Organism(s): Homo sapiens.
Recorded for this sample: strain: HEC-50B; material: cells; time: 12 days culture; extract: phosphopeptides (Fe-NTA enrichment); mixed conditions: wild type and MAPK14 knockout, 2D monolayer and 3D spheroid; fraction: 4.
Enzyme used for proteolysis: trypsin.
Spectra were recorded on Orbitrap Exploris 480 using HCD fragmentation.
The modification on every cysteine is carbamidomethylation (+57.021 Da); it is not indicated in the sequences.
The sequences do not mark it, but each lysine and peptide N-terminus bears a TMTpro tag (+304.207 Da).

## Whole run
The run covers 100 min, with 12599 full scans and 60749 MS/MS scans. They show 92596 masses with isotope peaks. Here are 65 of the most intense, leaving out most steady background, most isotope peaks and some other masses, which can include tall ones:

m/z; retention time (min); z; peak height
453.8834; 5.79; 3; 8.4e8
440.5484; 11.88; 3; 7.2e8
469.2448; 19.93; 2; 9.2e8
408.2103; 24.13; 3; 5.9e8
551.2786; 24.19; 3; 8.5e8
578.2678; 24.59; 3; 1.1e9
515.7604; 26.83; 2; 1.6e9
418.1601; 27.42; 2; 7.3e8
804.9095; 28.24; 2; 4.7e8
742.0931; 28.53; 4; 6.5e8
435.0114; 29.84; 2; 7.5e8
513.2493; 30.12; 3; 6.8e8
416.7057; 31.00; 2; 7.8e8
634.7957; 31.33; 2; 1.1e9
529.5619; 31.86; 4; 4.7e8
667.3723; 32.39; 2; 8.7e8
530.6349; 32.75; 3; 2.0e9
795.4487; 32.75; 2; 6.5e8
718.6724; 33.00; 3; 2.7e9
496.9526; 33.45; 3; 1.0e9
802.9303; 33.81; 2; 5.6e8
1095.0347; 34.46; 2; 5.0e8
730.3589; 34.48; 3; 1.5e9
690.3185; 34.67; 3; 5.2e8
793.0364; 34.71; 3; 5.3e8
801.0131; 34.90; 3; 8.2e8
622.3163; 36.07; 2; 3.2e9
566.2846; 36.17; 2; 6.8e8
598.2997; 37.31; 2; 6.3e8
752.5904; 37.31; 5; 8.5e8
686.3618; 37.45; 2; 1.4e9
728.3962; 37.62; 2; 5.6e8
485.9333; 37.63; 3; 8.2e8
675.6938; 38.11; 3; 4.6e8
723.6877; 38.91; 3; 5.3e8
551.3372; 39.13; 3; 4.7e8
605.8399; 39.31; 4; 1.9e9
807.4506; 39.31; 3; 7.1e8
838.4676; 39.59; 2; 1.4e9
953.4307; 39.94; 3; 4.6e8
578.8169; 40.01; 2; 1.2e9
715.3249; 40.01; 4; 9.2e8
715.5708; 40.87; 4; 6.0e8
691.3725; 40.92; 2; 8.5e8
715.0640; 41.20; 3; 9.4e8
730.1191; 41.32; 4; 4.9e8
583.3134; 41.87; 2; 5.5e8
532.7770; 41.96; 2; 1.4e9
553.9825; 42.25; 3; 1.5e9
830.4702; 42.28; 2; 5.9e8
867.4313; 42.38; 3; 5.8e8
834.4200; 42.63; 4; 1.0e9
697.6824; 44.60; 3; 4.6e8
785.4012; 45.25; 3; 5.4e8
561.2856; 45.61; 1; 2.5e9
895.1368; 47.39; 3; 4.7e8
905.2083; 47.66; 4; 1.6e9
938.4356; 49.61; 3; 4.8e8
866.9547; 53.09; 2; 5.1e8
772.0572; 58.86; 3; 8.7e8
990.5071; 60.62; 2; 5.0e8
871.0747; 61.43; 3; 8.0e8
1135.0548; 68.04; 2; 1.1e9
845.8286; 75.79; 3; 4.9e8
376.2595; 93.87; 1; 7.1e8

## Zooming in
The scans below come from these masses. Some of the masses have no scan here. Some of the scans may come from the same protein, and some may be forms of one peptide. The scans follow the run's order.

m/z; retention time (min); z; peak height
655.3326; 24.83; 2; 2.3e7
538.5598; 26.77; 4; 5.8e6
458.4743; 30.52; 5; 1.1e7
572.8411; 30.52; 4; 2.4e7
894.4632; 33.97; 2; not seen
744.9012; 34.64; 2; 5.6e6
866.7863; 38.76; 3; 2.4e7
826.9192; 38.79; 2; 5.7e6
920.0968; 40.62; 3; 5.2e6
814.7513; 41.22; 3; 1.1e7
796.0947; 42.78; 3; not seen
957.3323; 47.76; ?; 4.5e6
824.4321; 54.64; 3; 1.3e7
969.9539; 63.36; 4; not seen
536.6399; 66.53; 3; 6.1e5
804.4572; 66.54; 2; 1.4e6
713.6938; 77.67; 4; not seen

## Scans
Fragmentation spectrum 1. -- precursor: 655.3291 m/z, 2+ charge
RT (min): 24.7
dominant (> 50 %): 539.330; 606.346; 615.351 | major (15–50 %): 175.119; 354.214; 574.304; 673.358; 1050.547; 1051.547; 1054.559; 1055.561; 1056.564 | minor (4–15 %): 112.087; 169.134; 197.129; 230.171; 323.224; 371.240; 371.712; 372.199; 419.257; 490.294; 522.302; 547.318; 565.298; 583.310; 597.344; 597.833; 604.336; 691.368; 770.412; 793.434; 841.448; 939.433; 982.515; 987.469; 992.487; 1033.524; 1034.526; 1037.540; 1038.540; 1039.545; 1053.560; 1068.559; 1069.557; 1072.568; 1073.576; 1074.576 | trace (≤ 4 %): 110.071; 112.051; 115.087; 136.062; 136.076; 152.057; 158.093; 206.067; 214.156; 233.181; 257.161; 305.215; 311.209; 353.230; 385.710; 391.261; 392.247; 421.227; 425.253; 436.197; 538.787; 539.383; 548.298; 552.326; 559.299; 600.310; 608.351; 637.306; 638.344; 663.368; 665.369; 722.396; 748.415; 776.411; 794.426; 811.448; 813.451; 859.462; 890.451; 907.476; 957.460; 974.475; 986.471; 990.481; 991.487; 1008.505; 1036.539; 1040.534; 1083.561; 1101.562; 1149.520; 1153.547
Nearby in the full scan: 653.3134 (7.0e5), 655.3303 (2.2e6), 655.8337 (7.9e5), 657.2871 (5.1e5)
Candidates, best first:
- NAGGS(ph)PAPVR, 90%
Peak identities:
175.119 → y1 +R
371.240 → y3 +PV
539.330 → y5 +PA
419.257 → b1 +N
490.294 → b2 +A
547.318 → b3 +G
604.336 → b4 +G
939.433 → b7 +S(ph)PA
158.093 → y1-NH3
257.161 → y2-NH3
353.230 → y3-H2O
354.214 → y3-NH3
425.253 → y4-NH3
522.302 → y5-NH3
608.351 → y6-H3PO4
665.369 → y7-H3PO4
722.396 → y8-H3PO4
793.434 → y9-H3PO4
673.358 → b5-H3PO4
770.412 → b6-H3PO4
841.448 → b7-H3PO4
391.261 → a1
606.346 → precursor-H3PO4^2
169.134 → int. PV-CO
197.129 → int. PV
112.087 → imm R-NH3
305.215 → whole tag

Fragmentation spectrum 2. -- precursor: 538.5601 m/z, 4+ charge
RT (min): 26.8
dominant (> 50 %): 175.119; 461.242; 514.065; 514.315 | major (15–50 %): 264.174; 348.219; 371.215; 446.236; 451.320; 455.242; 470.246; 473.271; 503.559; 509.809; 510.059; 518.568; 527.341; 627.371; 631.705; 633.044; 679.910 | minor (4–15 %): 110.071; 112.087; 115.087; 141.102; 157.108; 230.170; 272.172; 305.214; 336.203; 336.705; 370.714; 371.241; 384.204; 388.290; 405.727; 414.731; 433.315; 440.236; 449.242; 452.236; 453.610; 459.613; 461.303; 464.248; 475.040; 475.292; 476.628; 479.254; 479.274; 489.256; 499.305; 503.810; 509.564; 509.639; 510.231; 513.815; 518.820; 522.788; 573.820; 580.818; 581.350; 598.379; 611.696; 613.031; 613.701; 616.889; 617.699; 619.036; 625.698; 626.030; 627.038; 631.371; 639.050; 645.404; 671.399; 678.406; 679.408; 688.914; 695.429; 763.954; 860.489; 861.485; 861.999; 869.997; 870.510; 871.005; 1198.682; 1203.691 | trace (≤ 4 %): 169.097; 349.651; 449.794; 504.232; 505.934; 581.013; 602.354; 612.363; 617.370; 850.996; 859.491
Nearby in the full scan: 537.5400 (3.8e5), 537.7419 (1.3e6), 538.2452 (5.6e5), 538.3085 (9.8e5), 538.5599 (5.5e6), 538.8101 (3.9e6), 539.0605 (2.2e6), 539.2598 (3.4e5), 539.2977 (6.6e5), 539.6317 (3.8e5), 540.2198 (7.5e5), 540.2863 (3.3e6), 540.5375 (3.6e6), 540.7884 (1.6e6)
Candidates, best first:
- RKPNAGGS(ph)PAPVRR, 95%
Peak identities:
175.119 → y1 +R
527.341 → y4 +PVR
264.174 → y4^2
598.379 → y5 +A
695.429 → y6 +P
348.219 → y6^2
616.889 → b6^2
645.404 → b7^2 +G
157.108 → y1-H2O
581.350 → y5-NH3
678.406 → y6-NH3
580.818 → y12-H3PO4^2
679.910 → b8-H3PO4^2
763.954 → b10-H3PO4^2
514.065 → precursor-H3PO4^4
112.087 → imm R-NH3
305.214 → whole tag
514.315 → precursor-H3PO4^4 isotope

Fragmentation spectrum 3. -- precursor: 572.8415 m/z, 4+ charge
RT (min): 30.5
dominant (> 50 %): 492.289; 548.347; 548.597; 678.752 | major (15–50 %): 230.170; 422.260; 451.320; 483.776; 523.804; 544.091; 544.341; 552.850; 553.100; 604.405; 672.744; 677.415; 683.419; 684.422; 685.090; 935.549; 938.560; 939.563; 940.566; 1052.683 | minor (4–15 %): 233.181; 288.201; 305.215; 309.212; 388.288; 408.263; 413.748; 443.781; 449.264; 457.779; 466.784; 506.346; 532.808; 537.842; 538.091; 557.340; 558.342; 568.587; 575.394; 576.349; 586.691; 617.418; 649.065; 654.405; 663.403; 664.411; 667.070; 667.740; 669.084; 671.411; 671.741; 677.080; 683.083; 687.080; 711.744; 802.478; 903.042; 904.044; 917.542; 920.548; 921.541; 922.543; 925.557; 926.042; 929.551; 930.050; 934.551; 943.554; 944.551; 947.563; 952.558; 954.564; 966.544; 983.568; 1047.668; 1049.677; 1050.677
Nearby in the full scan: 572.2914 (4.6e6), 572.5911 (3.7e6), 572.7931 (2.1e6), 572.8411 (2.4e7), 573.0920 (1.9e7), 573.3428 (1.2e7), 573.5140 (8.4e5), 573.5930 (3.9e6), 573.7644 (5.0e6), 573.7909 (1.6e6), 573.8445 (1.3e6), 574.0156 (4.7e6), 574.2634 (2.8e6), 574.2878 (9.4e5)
Candidates, best first:
- RRPEAS(ph)PVQKK, 99%
Peak identities:
451.320 → y1 +K
506.346 → y3^2 +QK
604.405 → y5^2 +PV
617.418 → b2 +RR
309.212 → b2^2
422.260 → b4^2 +PE
457.779 → b5^2 +A
413.748 → b4-NH3^2
449.264 → b5-NH3^2
983.568 → b6-H3PO4
492.289 → b6-H3PO4^2
548.347 → precursor-H3PO4^4
568.587 → precursor-NH3^4
305.215 → whole tag
548.597 → precursor-H3PO4^4 isotope

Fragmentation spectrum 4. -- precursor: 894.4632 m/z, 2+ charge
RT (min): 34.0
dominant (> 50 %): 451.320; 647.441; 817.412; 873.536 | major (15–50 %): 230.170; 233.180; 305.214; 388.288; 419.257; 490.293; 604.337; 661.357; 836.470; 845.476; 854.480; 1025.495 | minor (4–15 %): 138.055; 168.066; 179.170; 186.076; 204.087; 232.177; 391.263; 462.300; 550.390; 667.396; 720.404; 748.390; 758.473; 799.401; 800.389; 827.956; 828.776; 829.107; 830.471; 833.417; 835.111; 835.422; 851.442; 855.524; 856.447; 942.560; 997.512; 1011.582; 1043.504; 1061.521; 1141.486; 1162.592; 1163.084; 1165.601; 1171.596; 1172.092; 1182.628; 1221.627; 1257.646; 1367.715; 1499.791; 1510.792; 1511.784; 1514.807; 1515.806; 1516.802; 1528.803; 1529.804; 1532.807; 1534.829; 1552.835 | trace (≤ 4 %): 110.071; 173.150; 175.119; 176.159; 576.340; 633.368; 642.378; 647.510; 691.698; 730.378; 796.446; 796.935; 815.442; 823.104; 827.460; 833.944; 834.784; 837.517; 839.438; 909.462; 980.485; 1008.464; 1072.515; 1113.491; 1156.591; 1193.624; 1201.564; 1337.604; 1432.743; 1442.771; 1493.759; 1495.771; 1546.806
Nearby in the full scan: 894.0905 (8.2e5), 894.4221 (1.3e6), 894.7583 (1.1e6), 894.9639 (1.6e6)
Candidates, best first:
- NANGSS(ph)PEPVK, 99%
Peak identities:
451.320 → y1 +K
550.390 → y2 +V
647.441 → y3 +P
873.536 → y5 +PE
419.257 → b1 +N
490.293 → b2 +A
604.337 → b3 +N
661.357 → b4 +G
748.390 → b5 +S
1141.486 → b8 +S(ph)PE
1337.604 → b10 +PV
758.473 → y4-H2O
855.524 → y5-H2O
942.560 → y6-H3PO4
730.378 → b5-H2O
817.412 → b6-H3PO4
1043.504 → b8-H3PO4
391.263 → a1
462.300 → a2
576.340 → a3
633.368 → a4
1113.491 → a8
845.476 → precursor-H3PO4^2
305.214 → whole tag

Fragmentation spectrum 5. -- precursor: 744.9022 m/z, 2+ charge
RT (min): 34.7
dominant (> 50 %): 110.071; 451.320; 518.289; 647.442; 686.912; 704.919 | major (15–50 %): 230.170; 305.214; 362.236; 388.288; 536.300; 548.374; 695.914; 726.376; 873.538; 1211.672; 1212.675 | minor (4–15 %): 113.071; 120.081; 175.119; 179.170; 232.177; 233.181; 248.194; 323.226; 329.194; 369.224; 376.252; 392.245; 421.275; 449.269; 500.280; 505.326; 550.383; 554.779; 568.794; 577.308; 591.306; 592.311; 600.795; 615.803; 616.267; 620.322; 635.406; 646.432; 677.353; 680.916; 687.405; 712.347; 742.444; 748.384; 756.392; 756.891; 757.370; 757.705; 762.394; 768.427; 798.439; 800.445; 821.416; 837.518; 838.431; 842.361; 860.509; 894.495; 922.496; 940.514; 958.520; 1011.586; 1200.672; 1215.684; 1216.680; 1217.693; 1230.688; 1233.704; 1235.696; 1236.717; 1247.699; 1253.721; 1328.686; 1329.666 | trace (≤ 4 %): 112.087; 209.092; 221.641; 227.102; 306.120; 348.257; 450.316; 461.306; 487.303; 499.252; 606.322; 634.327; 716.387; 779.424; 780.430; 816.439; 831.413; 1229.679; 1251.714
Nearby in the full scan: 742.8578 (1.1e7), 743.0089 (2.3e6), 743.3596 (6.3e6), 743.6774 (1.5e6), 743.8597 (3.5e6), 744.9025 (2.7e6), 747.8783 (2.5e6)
Compared with scan 4, the neutral mass is about 299.12 Da lighter. Recurring here: that scan's y1, y2, y3 and y5. Moved by the same mass: that scan's b4 to 362.236 (b1 here), b5 to 449.269 (b2 here), b8 to 842.361 (b5 here).
Candidates, best first:
- GSS(ph)PEPVK, 99%
Peak identities:
451.320 → y1 +K
550.383 → y2 +V
647.442 → y3 +P
873.538 → y5 +PE
362.236 → b1 +G
449.269 → b2 +S
616.267 → b3 +S(ph)
842.361 → b5 +PE
518.289 → b3-H3PO4
940.514 → b7-H3PO4
421.275 → a2
695.914 → precursor-H3PO4^2
305.214 → whole tag

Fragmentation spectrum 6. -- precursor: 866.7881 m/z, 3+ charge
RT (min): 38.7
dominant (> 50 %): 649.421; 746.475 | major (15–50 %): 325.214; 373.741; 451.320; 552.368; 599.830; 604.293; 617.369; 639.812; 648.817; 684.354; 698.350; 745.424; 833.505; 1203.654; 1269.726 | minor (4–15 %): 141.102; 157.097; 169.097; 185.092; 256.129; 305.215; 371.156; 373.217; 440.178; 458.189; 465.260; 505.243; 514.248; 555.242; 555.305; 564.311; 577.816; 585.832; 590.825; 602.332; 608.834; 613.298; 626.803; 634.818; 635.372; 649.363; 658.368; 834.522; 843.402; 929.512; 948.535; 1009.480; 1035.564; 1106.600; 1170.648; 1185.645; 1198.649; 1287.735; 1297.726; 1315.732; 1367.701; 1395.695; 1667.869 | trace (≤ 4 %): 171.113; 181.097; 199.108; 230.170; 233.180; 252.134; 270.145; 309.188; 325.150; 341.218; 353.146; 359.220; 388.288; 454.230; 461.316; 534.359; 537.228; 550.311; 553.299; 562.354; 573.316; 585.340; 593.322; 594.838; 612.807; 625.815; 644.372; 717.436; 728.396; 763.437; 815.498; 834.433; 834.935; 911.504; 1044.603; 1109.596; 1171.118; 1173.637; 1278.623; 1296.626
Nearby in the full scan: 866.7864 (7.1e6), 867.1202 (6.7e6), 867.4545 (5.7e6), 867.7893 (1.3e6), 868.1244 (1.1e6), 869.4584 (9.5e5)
Candidates, best first:
- RSS(ph)QPSPTAVPASDSPPTK, 50%
- RS(ph)SQPSPTAVPASDSPPTK, 45%
The site of the modification is ambiguous.
Peak identities (top candidate):
451.320 → y1 +K
552.368 → y2 +T
649.421 → y3 +P
325.214 → y3^2
746.475 → y4 +P
373.741 → y4^2
833.505 → y5 +S
948.535 → y6 +D
1035.564 → y7 +S
1106.600 → y8 +A
1203.654 → y9 +P
602.332 → y9^2
461.316 → b1 +R
843.402 → b4 +SS(ph)Q
514.248 → b6^2 +PS
613.298 → b8^2 +PT
1296.626 → b9 +A
648.817 → b9^2
1395.695 → b10 +V
698.350 → b10^2
534.359 → y2-H2O
815.498 → y5-H2O
1185.645 → y9-H2O
593.322 → y9-H2O^2
617.369 → b3-H3PO4
309.188 → b3-H3PO4^2
745.424 → b4-H3PO4
373.217 → b4-H3PO4^2
929.512 → b6-H3PO4
1009.480 → b6-H2O
465.260 → b6-H3PO4^2
505.243 → b6-H2O^2
564.311 → b8-H3PO4^2
604.293 → b8-H2O^2
1198.649 → b9-H3PO4
1278.623 → b9-H2O
599.830 → b9-H3PO4^2
639.812 → b9-H2O^2
1297.726 → b10-H3PO4
649.363 → b10-H3PO4^2
1667.869 → b14-H3PO4
834.433 → b14-H3PO4^2
1367.701 → a10
141.102 → int. PA-CO
157.097 → int. PS-CO
169.097 → int. PA
171.113 → int. AV
181.097 → int. PT-H2O
185.092 → int. PS
199.108 → int. PT
252.134 → int. PTA-H2O
256.129 → int. PAS
270.145 → int. PTA
371.156 → int. PASD
454.230 → int. PSPTA
458.189 → int. PASDS
553.299 → int. PSPTAV
555.242 → int. PASDSP
305.215 → whole tag
834.935 → b14-H3PO4^2 isotope

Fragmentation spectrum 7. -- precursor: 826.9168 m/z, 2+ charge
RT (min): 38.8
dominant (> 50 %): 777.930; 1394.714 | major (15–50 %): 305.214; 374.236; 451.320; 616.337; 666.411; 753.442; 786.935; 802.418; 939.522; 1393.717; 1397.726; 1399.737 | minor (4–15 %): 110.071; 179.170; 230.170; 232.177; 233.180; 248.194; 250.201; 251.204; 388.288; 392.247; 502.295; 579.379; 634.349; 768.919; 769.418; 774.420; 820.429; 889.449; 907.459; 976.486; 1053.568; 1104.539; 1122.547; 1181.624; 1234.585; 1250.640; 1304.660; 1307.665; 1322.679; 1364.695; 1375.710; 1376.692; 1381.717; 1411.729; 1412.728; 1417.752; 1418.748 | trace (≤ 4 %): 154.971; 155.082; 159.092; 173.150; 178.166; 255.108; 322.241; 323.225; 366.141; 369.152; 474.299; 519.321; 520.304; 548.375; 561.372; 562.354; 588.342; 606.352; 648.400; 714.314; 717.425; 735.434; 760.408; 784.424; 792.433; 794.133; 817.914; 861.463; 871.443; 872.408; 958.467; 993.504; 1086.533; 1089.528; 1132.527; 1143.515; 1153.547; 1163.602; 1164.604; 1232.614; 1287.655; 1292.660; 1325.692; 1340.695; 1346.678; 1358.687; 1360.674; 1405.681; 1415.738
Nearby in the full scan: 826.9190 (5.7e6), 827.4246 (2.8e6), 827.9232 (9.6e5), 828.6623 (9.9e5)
Candidates, best first:
- S(ph)QNWSSQK, 99%
Peak identities:
451.320 → y1 +K
579.379 → y2 +Q
666.411 → y3 +S
753.442 → y4 +S
939.522 → y5 +W
1053.568 → y6 +N
1181.624 → y7 +Q
714.314 → b3 +S(ph)QN
561.372 → y2-H2O
562.354 → y2-NH3
648.400 → y3-H2O
735.434 → y4-H2O
1164.604 → y7-NH3
502.295 → b2-H3PO4
616.337 → b3-H3PO4
802.418 → b4-H3PO4
889.449 → b5-H3PO4
976.486 → b6-H3PO4
1104.539 → b7-H3PO4
777.930 → precursor-H3PO4^2
817.914 → precursor-H2O^2
159.092 → imm W
305.214 → whole tag

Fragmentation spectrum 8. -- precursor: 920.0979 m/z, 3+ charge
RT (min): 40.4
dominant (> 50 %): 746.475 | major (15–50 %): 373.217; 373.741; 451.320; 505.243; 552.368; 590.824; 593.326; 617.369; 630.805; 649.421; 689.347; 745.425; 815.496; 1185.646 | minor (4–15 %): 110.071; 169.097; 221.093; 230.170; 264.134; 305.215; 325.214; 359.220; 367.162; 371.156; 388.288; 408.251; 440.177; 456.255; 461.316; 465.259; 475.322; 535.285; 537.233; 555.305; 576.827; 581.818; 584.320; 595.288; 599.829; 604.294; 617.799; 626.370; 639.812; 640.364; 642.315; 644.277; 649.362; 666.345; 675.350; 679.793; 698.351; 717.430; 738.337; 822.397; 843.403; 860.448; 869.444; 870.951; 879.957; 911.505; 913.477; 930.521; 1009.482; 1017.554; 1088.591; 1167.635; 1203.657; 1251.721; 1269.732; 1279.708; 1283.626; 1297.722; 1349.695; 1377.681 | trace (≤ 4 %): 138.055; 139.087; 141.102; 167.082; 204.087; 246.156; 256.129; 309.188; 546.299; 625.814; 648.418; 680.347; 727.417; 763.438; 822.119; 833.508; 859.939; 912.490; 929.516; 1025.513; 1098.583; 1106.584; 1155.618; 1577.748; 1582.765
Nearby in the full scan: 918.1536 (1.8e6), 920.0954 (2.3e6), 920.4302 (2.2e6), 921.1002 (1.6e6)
Candidates, best first:
- RSS(ph)QPS(ph)PTAVPASDS(ph)PPTK, 45%
- RS(ph)SQPS(ph)PTAVPASDS(ph)PPTK, 30%
- RSS(ph)QPSPT(ph)AVPASDS(ph)PPTK, 10%
- RS(ph)SQPSPT(ph)AVPASDS(ph)PPTK, 5%
The site of the modification is ambiguous.
Peak identities (top candidate):
451.320 → y1 +K
552.368 → y2 +T
649.421 → y3 +P
325.214 → y3^2
746.475 → y4 +P
373.741 → y4^2
913.477 → y5 +S(ph)
1283.626 → y9
642.315 → y9^2
461.316 → b1 +R
843.403 → b4 +SS(ph)Q
738.337 → b10^2
815.496 → y5-H3PO4
408.251 → y5-H3PO4^2
930.521 → y6-H3PO4
1017.554 → y7-H3PO4
1088.591 → y8-H3PO4
1185.646 → y9-H3PO4
593.326 → y9-H3PO4^2
617.369 → b3-H3PO4
309.188 → b3-H3PO4^2
745.425 → b4-H3PO4
373.217 → b4-H3PO4^2
1009.482 → b6-H3PO4
505.243 → b6-H3PO4^2
604.294 → b8-H3PO4^2
644.277 → b8-H2O^2
639.812 → b9-H3PO4^2
679.793 → b9-H2O^2
1377.681 → b10-H3PO4
689.347 → b10-H3PO4^2
141.102 → int. PA-CO
169.097 → int. PA
256.129 → int. PAS
371.156 → int. PASD
305.215 → whole tag

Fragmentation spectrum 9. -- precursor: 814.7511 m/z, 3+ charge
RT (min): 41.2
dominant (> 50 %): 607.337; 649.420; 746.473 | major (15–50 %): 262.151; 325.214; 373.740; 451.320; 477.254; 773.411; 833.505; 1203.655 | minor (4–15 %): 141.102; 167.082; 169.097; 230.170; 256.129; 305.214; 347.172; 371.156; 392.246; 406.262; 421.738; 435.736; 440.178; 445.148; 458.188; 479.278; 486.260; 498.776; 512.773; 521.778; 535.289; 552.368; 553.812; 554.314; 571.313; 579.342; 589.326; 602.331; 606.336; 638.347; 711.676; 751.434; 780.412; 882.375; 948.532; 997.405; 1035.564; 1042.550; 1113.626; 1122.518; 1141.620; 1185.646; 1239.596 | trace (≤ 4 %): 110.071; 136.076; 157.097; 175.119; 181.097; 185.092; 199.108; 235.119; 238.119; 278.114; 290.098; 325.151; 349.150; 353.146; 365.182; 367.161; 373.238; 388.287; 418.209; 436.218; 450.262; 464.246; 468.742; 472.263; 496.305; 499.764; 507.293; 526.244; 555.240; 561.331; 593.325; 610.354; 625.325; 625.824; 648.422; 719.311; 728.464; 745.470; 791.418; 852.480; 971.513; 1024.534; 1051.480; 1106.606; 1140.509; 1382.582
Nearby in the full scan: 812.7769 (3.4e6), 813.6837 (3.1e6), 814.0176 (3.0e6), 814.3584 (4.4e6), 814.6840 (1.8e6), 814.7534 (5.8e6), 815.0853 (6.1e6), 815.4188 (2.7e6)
Candidates, best first:
- SSQPS(ph)PTAVPASDSPPTK, 98%
Peak identities:
451.320 → y1 +K
552.368 → y2 +T
649.420 → y3 +P
325.214 → y3^2
746.473 → y4 +P
373.740 → y4^2
833.505 → y5 +S
948.532 → y6 +D
1035.564 → y7 +S
1106.606 → y8 +A
1203.655 → y9 +P
602.331 → y9^2
392.246 → b1 +S
479.278 → b2 +S
607.337 → b3 +Q
1239.596 → b9
728.464 → y4-H2O
1185.646 → y9-H2O
593.325 → y9-H2O^2
589.326 → b3-H2O
773.411 → b5-H3PO4
971.513 → b7-H3PO4
1051.480 → b7-H2O
1042.550 → b8-H3PO4
1122.518 → b8-H2O
1141.620 → b9-H3PO4
579.342 → a3
141.102 → int. PA-CO
157.097 → int. SP-CO
167.082 → int. SP-H2O
169.097 → int. PA
181.097 → int. PT-H2O
185.092 → int. SP
199.108 → int. PT
238.119 → int. PAS-H2O
256.129 → int. PAS
290.098 → int. SDS
371.156 → int. PASD
458.188 → int. PASDS
555.240 → int. PASDSP
305.214 → whole tag

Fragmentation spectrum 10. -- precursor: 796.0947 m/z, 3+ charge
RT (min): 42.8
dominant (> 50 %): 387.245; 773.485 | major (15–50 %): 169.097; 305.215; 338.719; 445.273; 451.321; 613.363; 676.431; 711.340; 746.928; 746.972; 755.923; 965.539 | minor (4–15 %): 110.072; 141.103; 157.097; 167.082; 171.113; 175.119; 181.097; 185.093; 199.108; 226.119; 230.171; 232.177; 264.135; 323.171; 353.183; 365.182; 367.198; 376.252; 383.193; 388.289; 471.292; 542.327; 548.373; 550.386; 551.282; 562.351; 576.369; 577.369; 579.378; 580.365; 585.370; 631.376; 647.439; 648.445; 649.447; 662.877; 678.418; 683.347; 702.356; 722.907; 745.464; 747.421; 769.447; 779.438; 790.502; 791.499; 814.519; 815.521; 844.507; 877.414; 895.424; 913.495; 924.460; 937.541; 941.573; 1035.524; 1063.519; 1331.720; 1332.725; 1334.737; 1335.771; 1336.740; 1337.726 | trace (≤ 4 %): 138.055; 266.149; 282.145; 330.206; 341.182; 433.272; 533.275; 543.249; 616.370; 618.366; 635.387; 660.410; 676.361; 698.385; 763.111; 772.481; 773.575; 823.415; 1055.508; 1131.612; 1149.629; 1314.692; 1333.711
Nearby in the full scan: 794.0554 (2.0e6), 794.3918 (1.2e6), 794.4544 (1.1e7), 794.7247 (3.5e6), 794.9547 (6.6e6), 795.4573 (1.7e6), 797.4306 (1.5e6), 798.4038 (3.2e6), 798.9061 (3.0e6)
Candidates, best first:
- AS(ph)PAPSPAPSPTPAPPQK, 99%
Peak identities:
451.321 → y1 +K
579.378 → y2 +Q
676.431 → y3 +P
338.719 → y3^2
773.485 → y4 +P
387.245 → y4^2
941.573 → y6 +PA
471.292 → y6^2
376.252 → b1 +A
543.249 → b2 +S(ph)
711.340 → b4 +PA
895.424 → b6 +PS
1063.519 → b8 +PA
562.351 → y2-NH3
330.206 → y3-NH3^2
445.273 → b2-H3PO4
542.327 → b3-H3PO4
613.363 → b4-H3PO4
877.414 → b6-H2O
965.539 → b8-H3PO4
1149.629 → b10-H3PO4
683.347 → a4
1035.524 → a8
141.103 → int. PA-CO
157.097 → int. PS-CO
167.082 → int. PS-H2O
169.097 → int. PA
171.113 → int. PT-CO
181.097 → int. PT-H2O
185.093 → int. PS
199.108 → int. PT
226.119 → int. PQ
264.135 → int. PSP-H2O
266.149 → int. PAP
282.145 → int. PSP
323.171 → int. PPQ
353.183 → int. PAPS
367.198 → int. PTPA
383.193 → int. PSPT
551.282 → int. PAPSPT
305.215 → whole tag

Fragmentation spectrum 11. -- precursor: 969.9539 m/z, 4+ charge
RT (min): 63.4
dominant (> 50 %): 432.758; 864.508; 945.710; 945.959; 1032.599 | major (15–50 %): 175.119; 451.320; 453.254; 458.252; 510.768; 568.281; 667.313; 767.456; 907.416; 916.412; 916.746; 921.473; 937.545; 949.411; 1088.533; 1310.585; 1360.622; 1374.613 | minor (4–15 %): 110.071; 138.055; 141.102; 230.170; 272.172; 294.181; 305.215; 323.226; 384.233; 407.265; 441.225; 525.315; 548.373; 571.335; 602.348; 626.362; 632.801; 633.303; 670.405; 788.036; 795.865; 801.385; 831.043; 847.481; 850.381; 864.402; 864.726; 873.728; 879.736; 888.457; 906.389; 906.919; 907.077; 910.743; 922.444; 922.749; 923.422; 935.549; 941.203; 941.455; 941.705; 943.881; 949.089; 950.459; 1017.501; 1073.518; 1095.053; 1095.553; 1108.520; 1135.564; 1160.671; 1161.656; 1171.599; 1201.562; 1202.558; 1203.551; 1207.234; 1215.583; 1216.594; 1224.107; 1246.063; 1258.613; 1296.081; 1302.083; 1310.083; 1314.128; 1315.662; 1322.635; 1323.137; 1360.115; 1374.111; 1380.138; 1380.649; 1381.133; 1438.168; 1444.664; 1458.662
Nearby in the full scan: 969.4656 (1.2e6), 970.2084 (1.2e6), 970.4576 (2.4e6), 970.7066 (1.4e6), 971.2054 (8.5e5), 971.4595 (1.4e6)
Candidates, best first:
- SLREDDDES(ph)AGENRLEEEEEQPAPPVLPWR, 99%
Peak identities:
175.119 → y1 +R
458.252 → y3 +PW
571.335 → y4 +L
670.405 → y5 +V
767.456 → y6 +P
384.233 → y6^2
864.508 → y7 +P
432.758 → y7^2
935.549 → y8 +A
1032.599 → y9 +P
1095.053 → y18^2
453.254 → b5^2
510.768 → b6^2 +D
1135.564 → b7 +D
568.281 → b7^2
632.801 → b8^2 +E
906.389 → b20^3
441.225 → y3-NH3
847.481 → y7-NH3
1322.635 → y23-H3PO4^2
1380.138 → y24-H3PO4^2
667.313 → b9-H3PO4^2
795.865 → b12-H3PO4^2
1310.083 → b20-H3PO4^2
1374.111 → b21-H3PO4^2
294.181 → int. PPV
407.265 → int. PPVL
305.215 → whole tag
633.303 → b8^2 isotope
1095.553 → y18^2 isotope
1310.585 → b20-H3PO4^2 isotope
1323.137 → y23-H3PO4^2 isotope
1374.613 → b21-H3PO4^2 isotope
1380.649 → y24-H3PO4^2 isotope

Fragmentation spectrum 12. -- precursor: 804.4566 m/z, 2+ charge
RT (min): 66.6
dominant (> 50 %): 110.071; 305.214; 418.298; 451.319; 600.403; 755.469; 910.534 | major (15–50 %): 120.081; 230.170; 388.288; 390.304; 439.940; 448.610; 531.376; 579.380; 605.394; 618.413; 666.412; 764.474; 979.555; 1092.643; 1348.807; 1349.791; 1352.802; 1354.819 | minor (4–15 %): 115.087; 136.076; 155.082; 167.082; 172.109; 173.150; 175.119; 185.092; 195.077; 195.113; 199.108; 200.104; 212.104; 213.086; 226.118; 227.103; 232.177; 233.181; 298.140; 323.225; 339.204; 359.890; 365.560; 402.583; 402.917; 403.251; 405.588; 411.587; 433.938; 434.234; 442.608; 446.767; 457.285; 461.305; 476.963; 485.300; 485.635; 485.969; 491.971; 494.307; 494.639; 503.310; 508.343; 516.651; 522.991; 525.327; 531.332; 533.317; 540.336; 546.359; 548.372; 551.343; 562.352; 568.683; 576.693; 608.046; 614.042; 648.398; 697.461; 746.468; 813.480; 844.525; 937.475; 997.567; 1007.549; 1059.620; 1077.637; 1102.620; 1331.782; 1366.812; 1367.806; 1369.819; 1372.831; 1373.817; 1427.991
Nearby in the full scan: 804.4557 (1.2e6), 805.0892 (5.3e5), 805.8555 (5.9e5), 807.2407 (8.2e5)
Candidates, best first:
- ILS(ph)PFSQK, 99%
Peak identities:
451.319 → y1 +K
579.380 → y2 +Q
666.412 → y3 +S
813.480 → y4 +F
910.534 → y5 +P
418.298 → b1 +I
562.352 → y2-NH3
648.398 → y3-H2O
446.767 → y5-H2O^2
979.555 → y6-H3PO4
1092.643 → y7-H3PO4
600.403 → b3-H3PO4
697.461 → b4-H3PO4
844.525 → b5-H3PO4
1059.620 → b7-H3PO4
390.304 → a1
755.469 → precursor-H3PO4^2
120.081 → imm F
305.214 → whole tag

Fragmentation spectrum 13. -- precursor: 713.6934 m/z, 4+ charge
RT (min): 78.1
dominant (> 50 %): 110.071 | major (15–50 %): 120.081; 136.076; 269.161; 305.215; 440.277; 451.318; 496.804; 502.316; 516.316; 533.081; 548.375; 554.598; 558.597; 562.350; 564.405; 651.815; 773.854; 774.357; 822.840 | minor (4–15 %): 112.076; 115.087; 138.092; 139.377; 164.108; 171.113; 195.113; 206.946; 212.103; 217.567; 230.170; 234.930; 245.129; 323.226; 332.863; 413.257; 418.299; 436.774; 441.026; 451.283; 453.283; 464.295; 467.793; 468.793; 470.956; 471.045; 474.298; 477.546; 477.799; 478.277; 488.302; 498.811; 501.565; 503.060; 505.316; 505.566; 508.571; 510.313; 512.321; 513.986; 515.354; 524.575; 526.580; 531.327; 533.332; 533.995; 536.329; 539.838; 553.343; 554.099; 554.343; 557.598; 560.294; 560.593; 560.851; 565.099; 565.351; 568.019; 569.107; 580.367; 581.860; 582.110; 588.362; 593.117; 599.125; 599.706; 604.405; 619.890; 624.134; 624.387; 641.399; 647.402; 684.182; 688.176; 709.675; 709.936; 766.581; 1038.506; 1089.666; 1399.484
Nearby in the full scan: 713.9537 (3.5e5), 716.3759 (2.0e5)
Candidates, best first: not identified

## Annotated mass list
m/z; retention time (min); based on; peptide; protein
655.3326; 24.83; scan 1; NAGGS(ph)PAPVR; MAP7D1
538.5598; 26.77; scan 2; RKPNAGGS(ph)PAPVRR; MAP7D1
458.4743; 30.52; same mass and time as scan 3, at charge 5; RRPEAS(ph)PVQKK; MAP7D1
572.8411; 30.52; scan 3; RRPEAS(ph)PVQKK; MAP7D1
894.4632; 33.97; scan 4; NANGSS(ph)PEPVK; MAP7D1
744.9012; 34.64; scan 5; GSS(ph)PEPVK; MAP7D1
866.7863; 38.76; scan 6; RSS(ph)QPSPTAVPASDSPPTK (site uncertain); MAP7D1
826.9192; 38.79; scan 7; S(ph)QNWSSQK; PHF14
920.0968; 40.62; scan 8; RSS(ph)QPS(ph)PTAVPASDS(ph)PPTK (site uncertain); MAP7D1
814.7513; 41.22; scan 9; SSQPS(ph)PTAVPASDSPPTK; MAP7D1
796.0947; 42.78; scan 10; AS(ph)PAPSPAPSPTPAPPQK; MAP7D1
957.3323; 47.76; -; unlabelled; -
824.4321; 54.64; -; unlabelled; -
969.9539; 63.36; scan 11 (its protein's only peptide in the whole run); SLREDDDES(ph)AGENRLEEEEEQPAPPVLPWR; ZNF697 (rests on one peptide)
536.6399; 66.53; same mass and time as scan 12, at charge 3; ILS(ph)PFSQK; DMXL1
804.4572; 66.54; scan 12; ILS(ph)PFSQK; DMXL1
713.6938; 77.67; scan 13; unlabelled; -

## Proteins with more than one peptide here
- Scans 1, 2, 3, 4, 5, 6, 8, 9 and 10: 8 peptides of MAP7 domain-containing protein 1 (MAP7D1, Q3KQU3). These scans cover residues 111-129, 392-415, 543-560 and 737-747 of its 841 residues.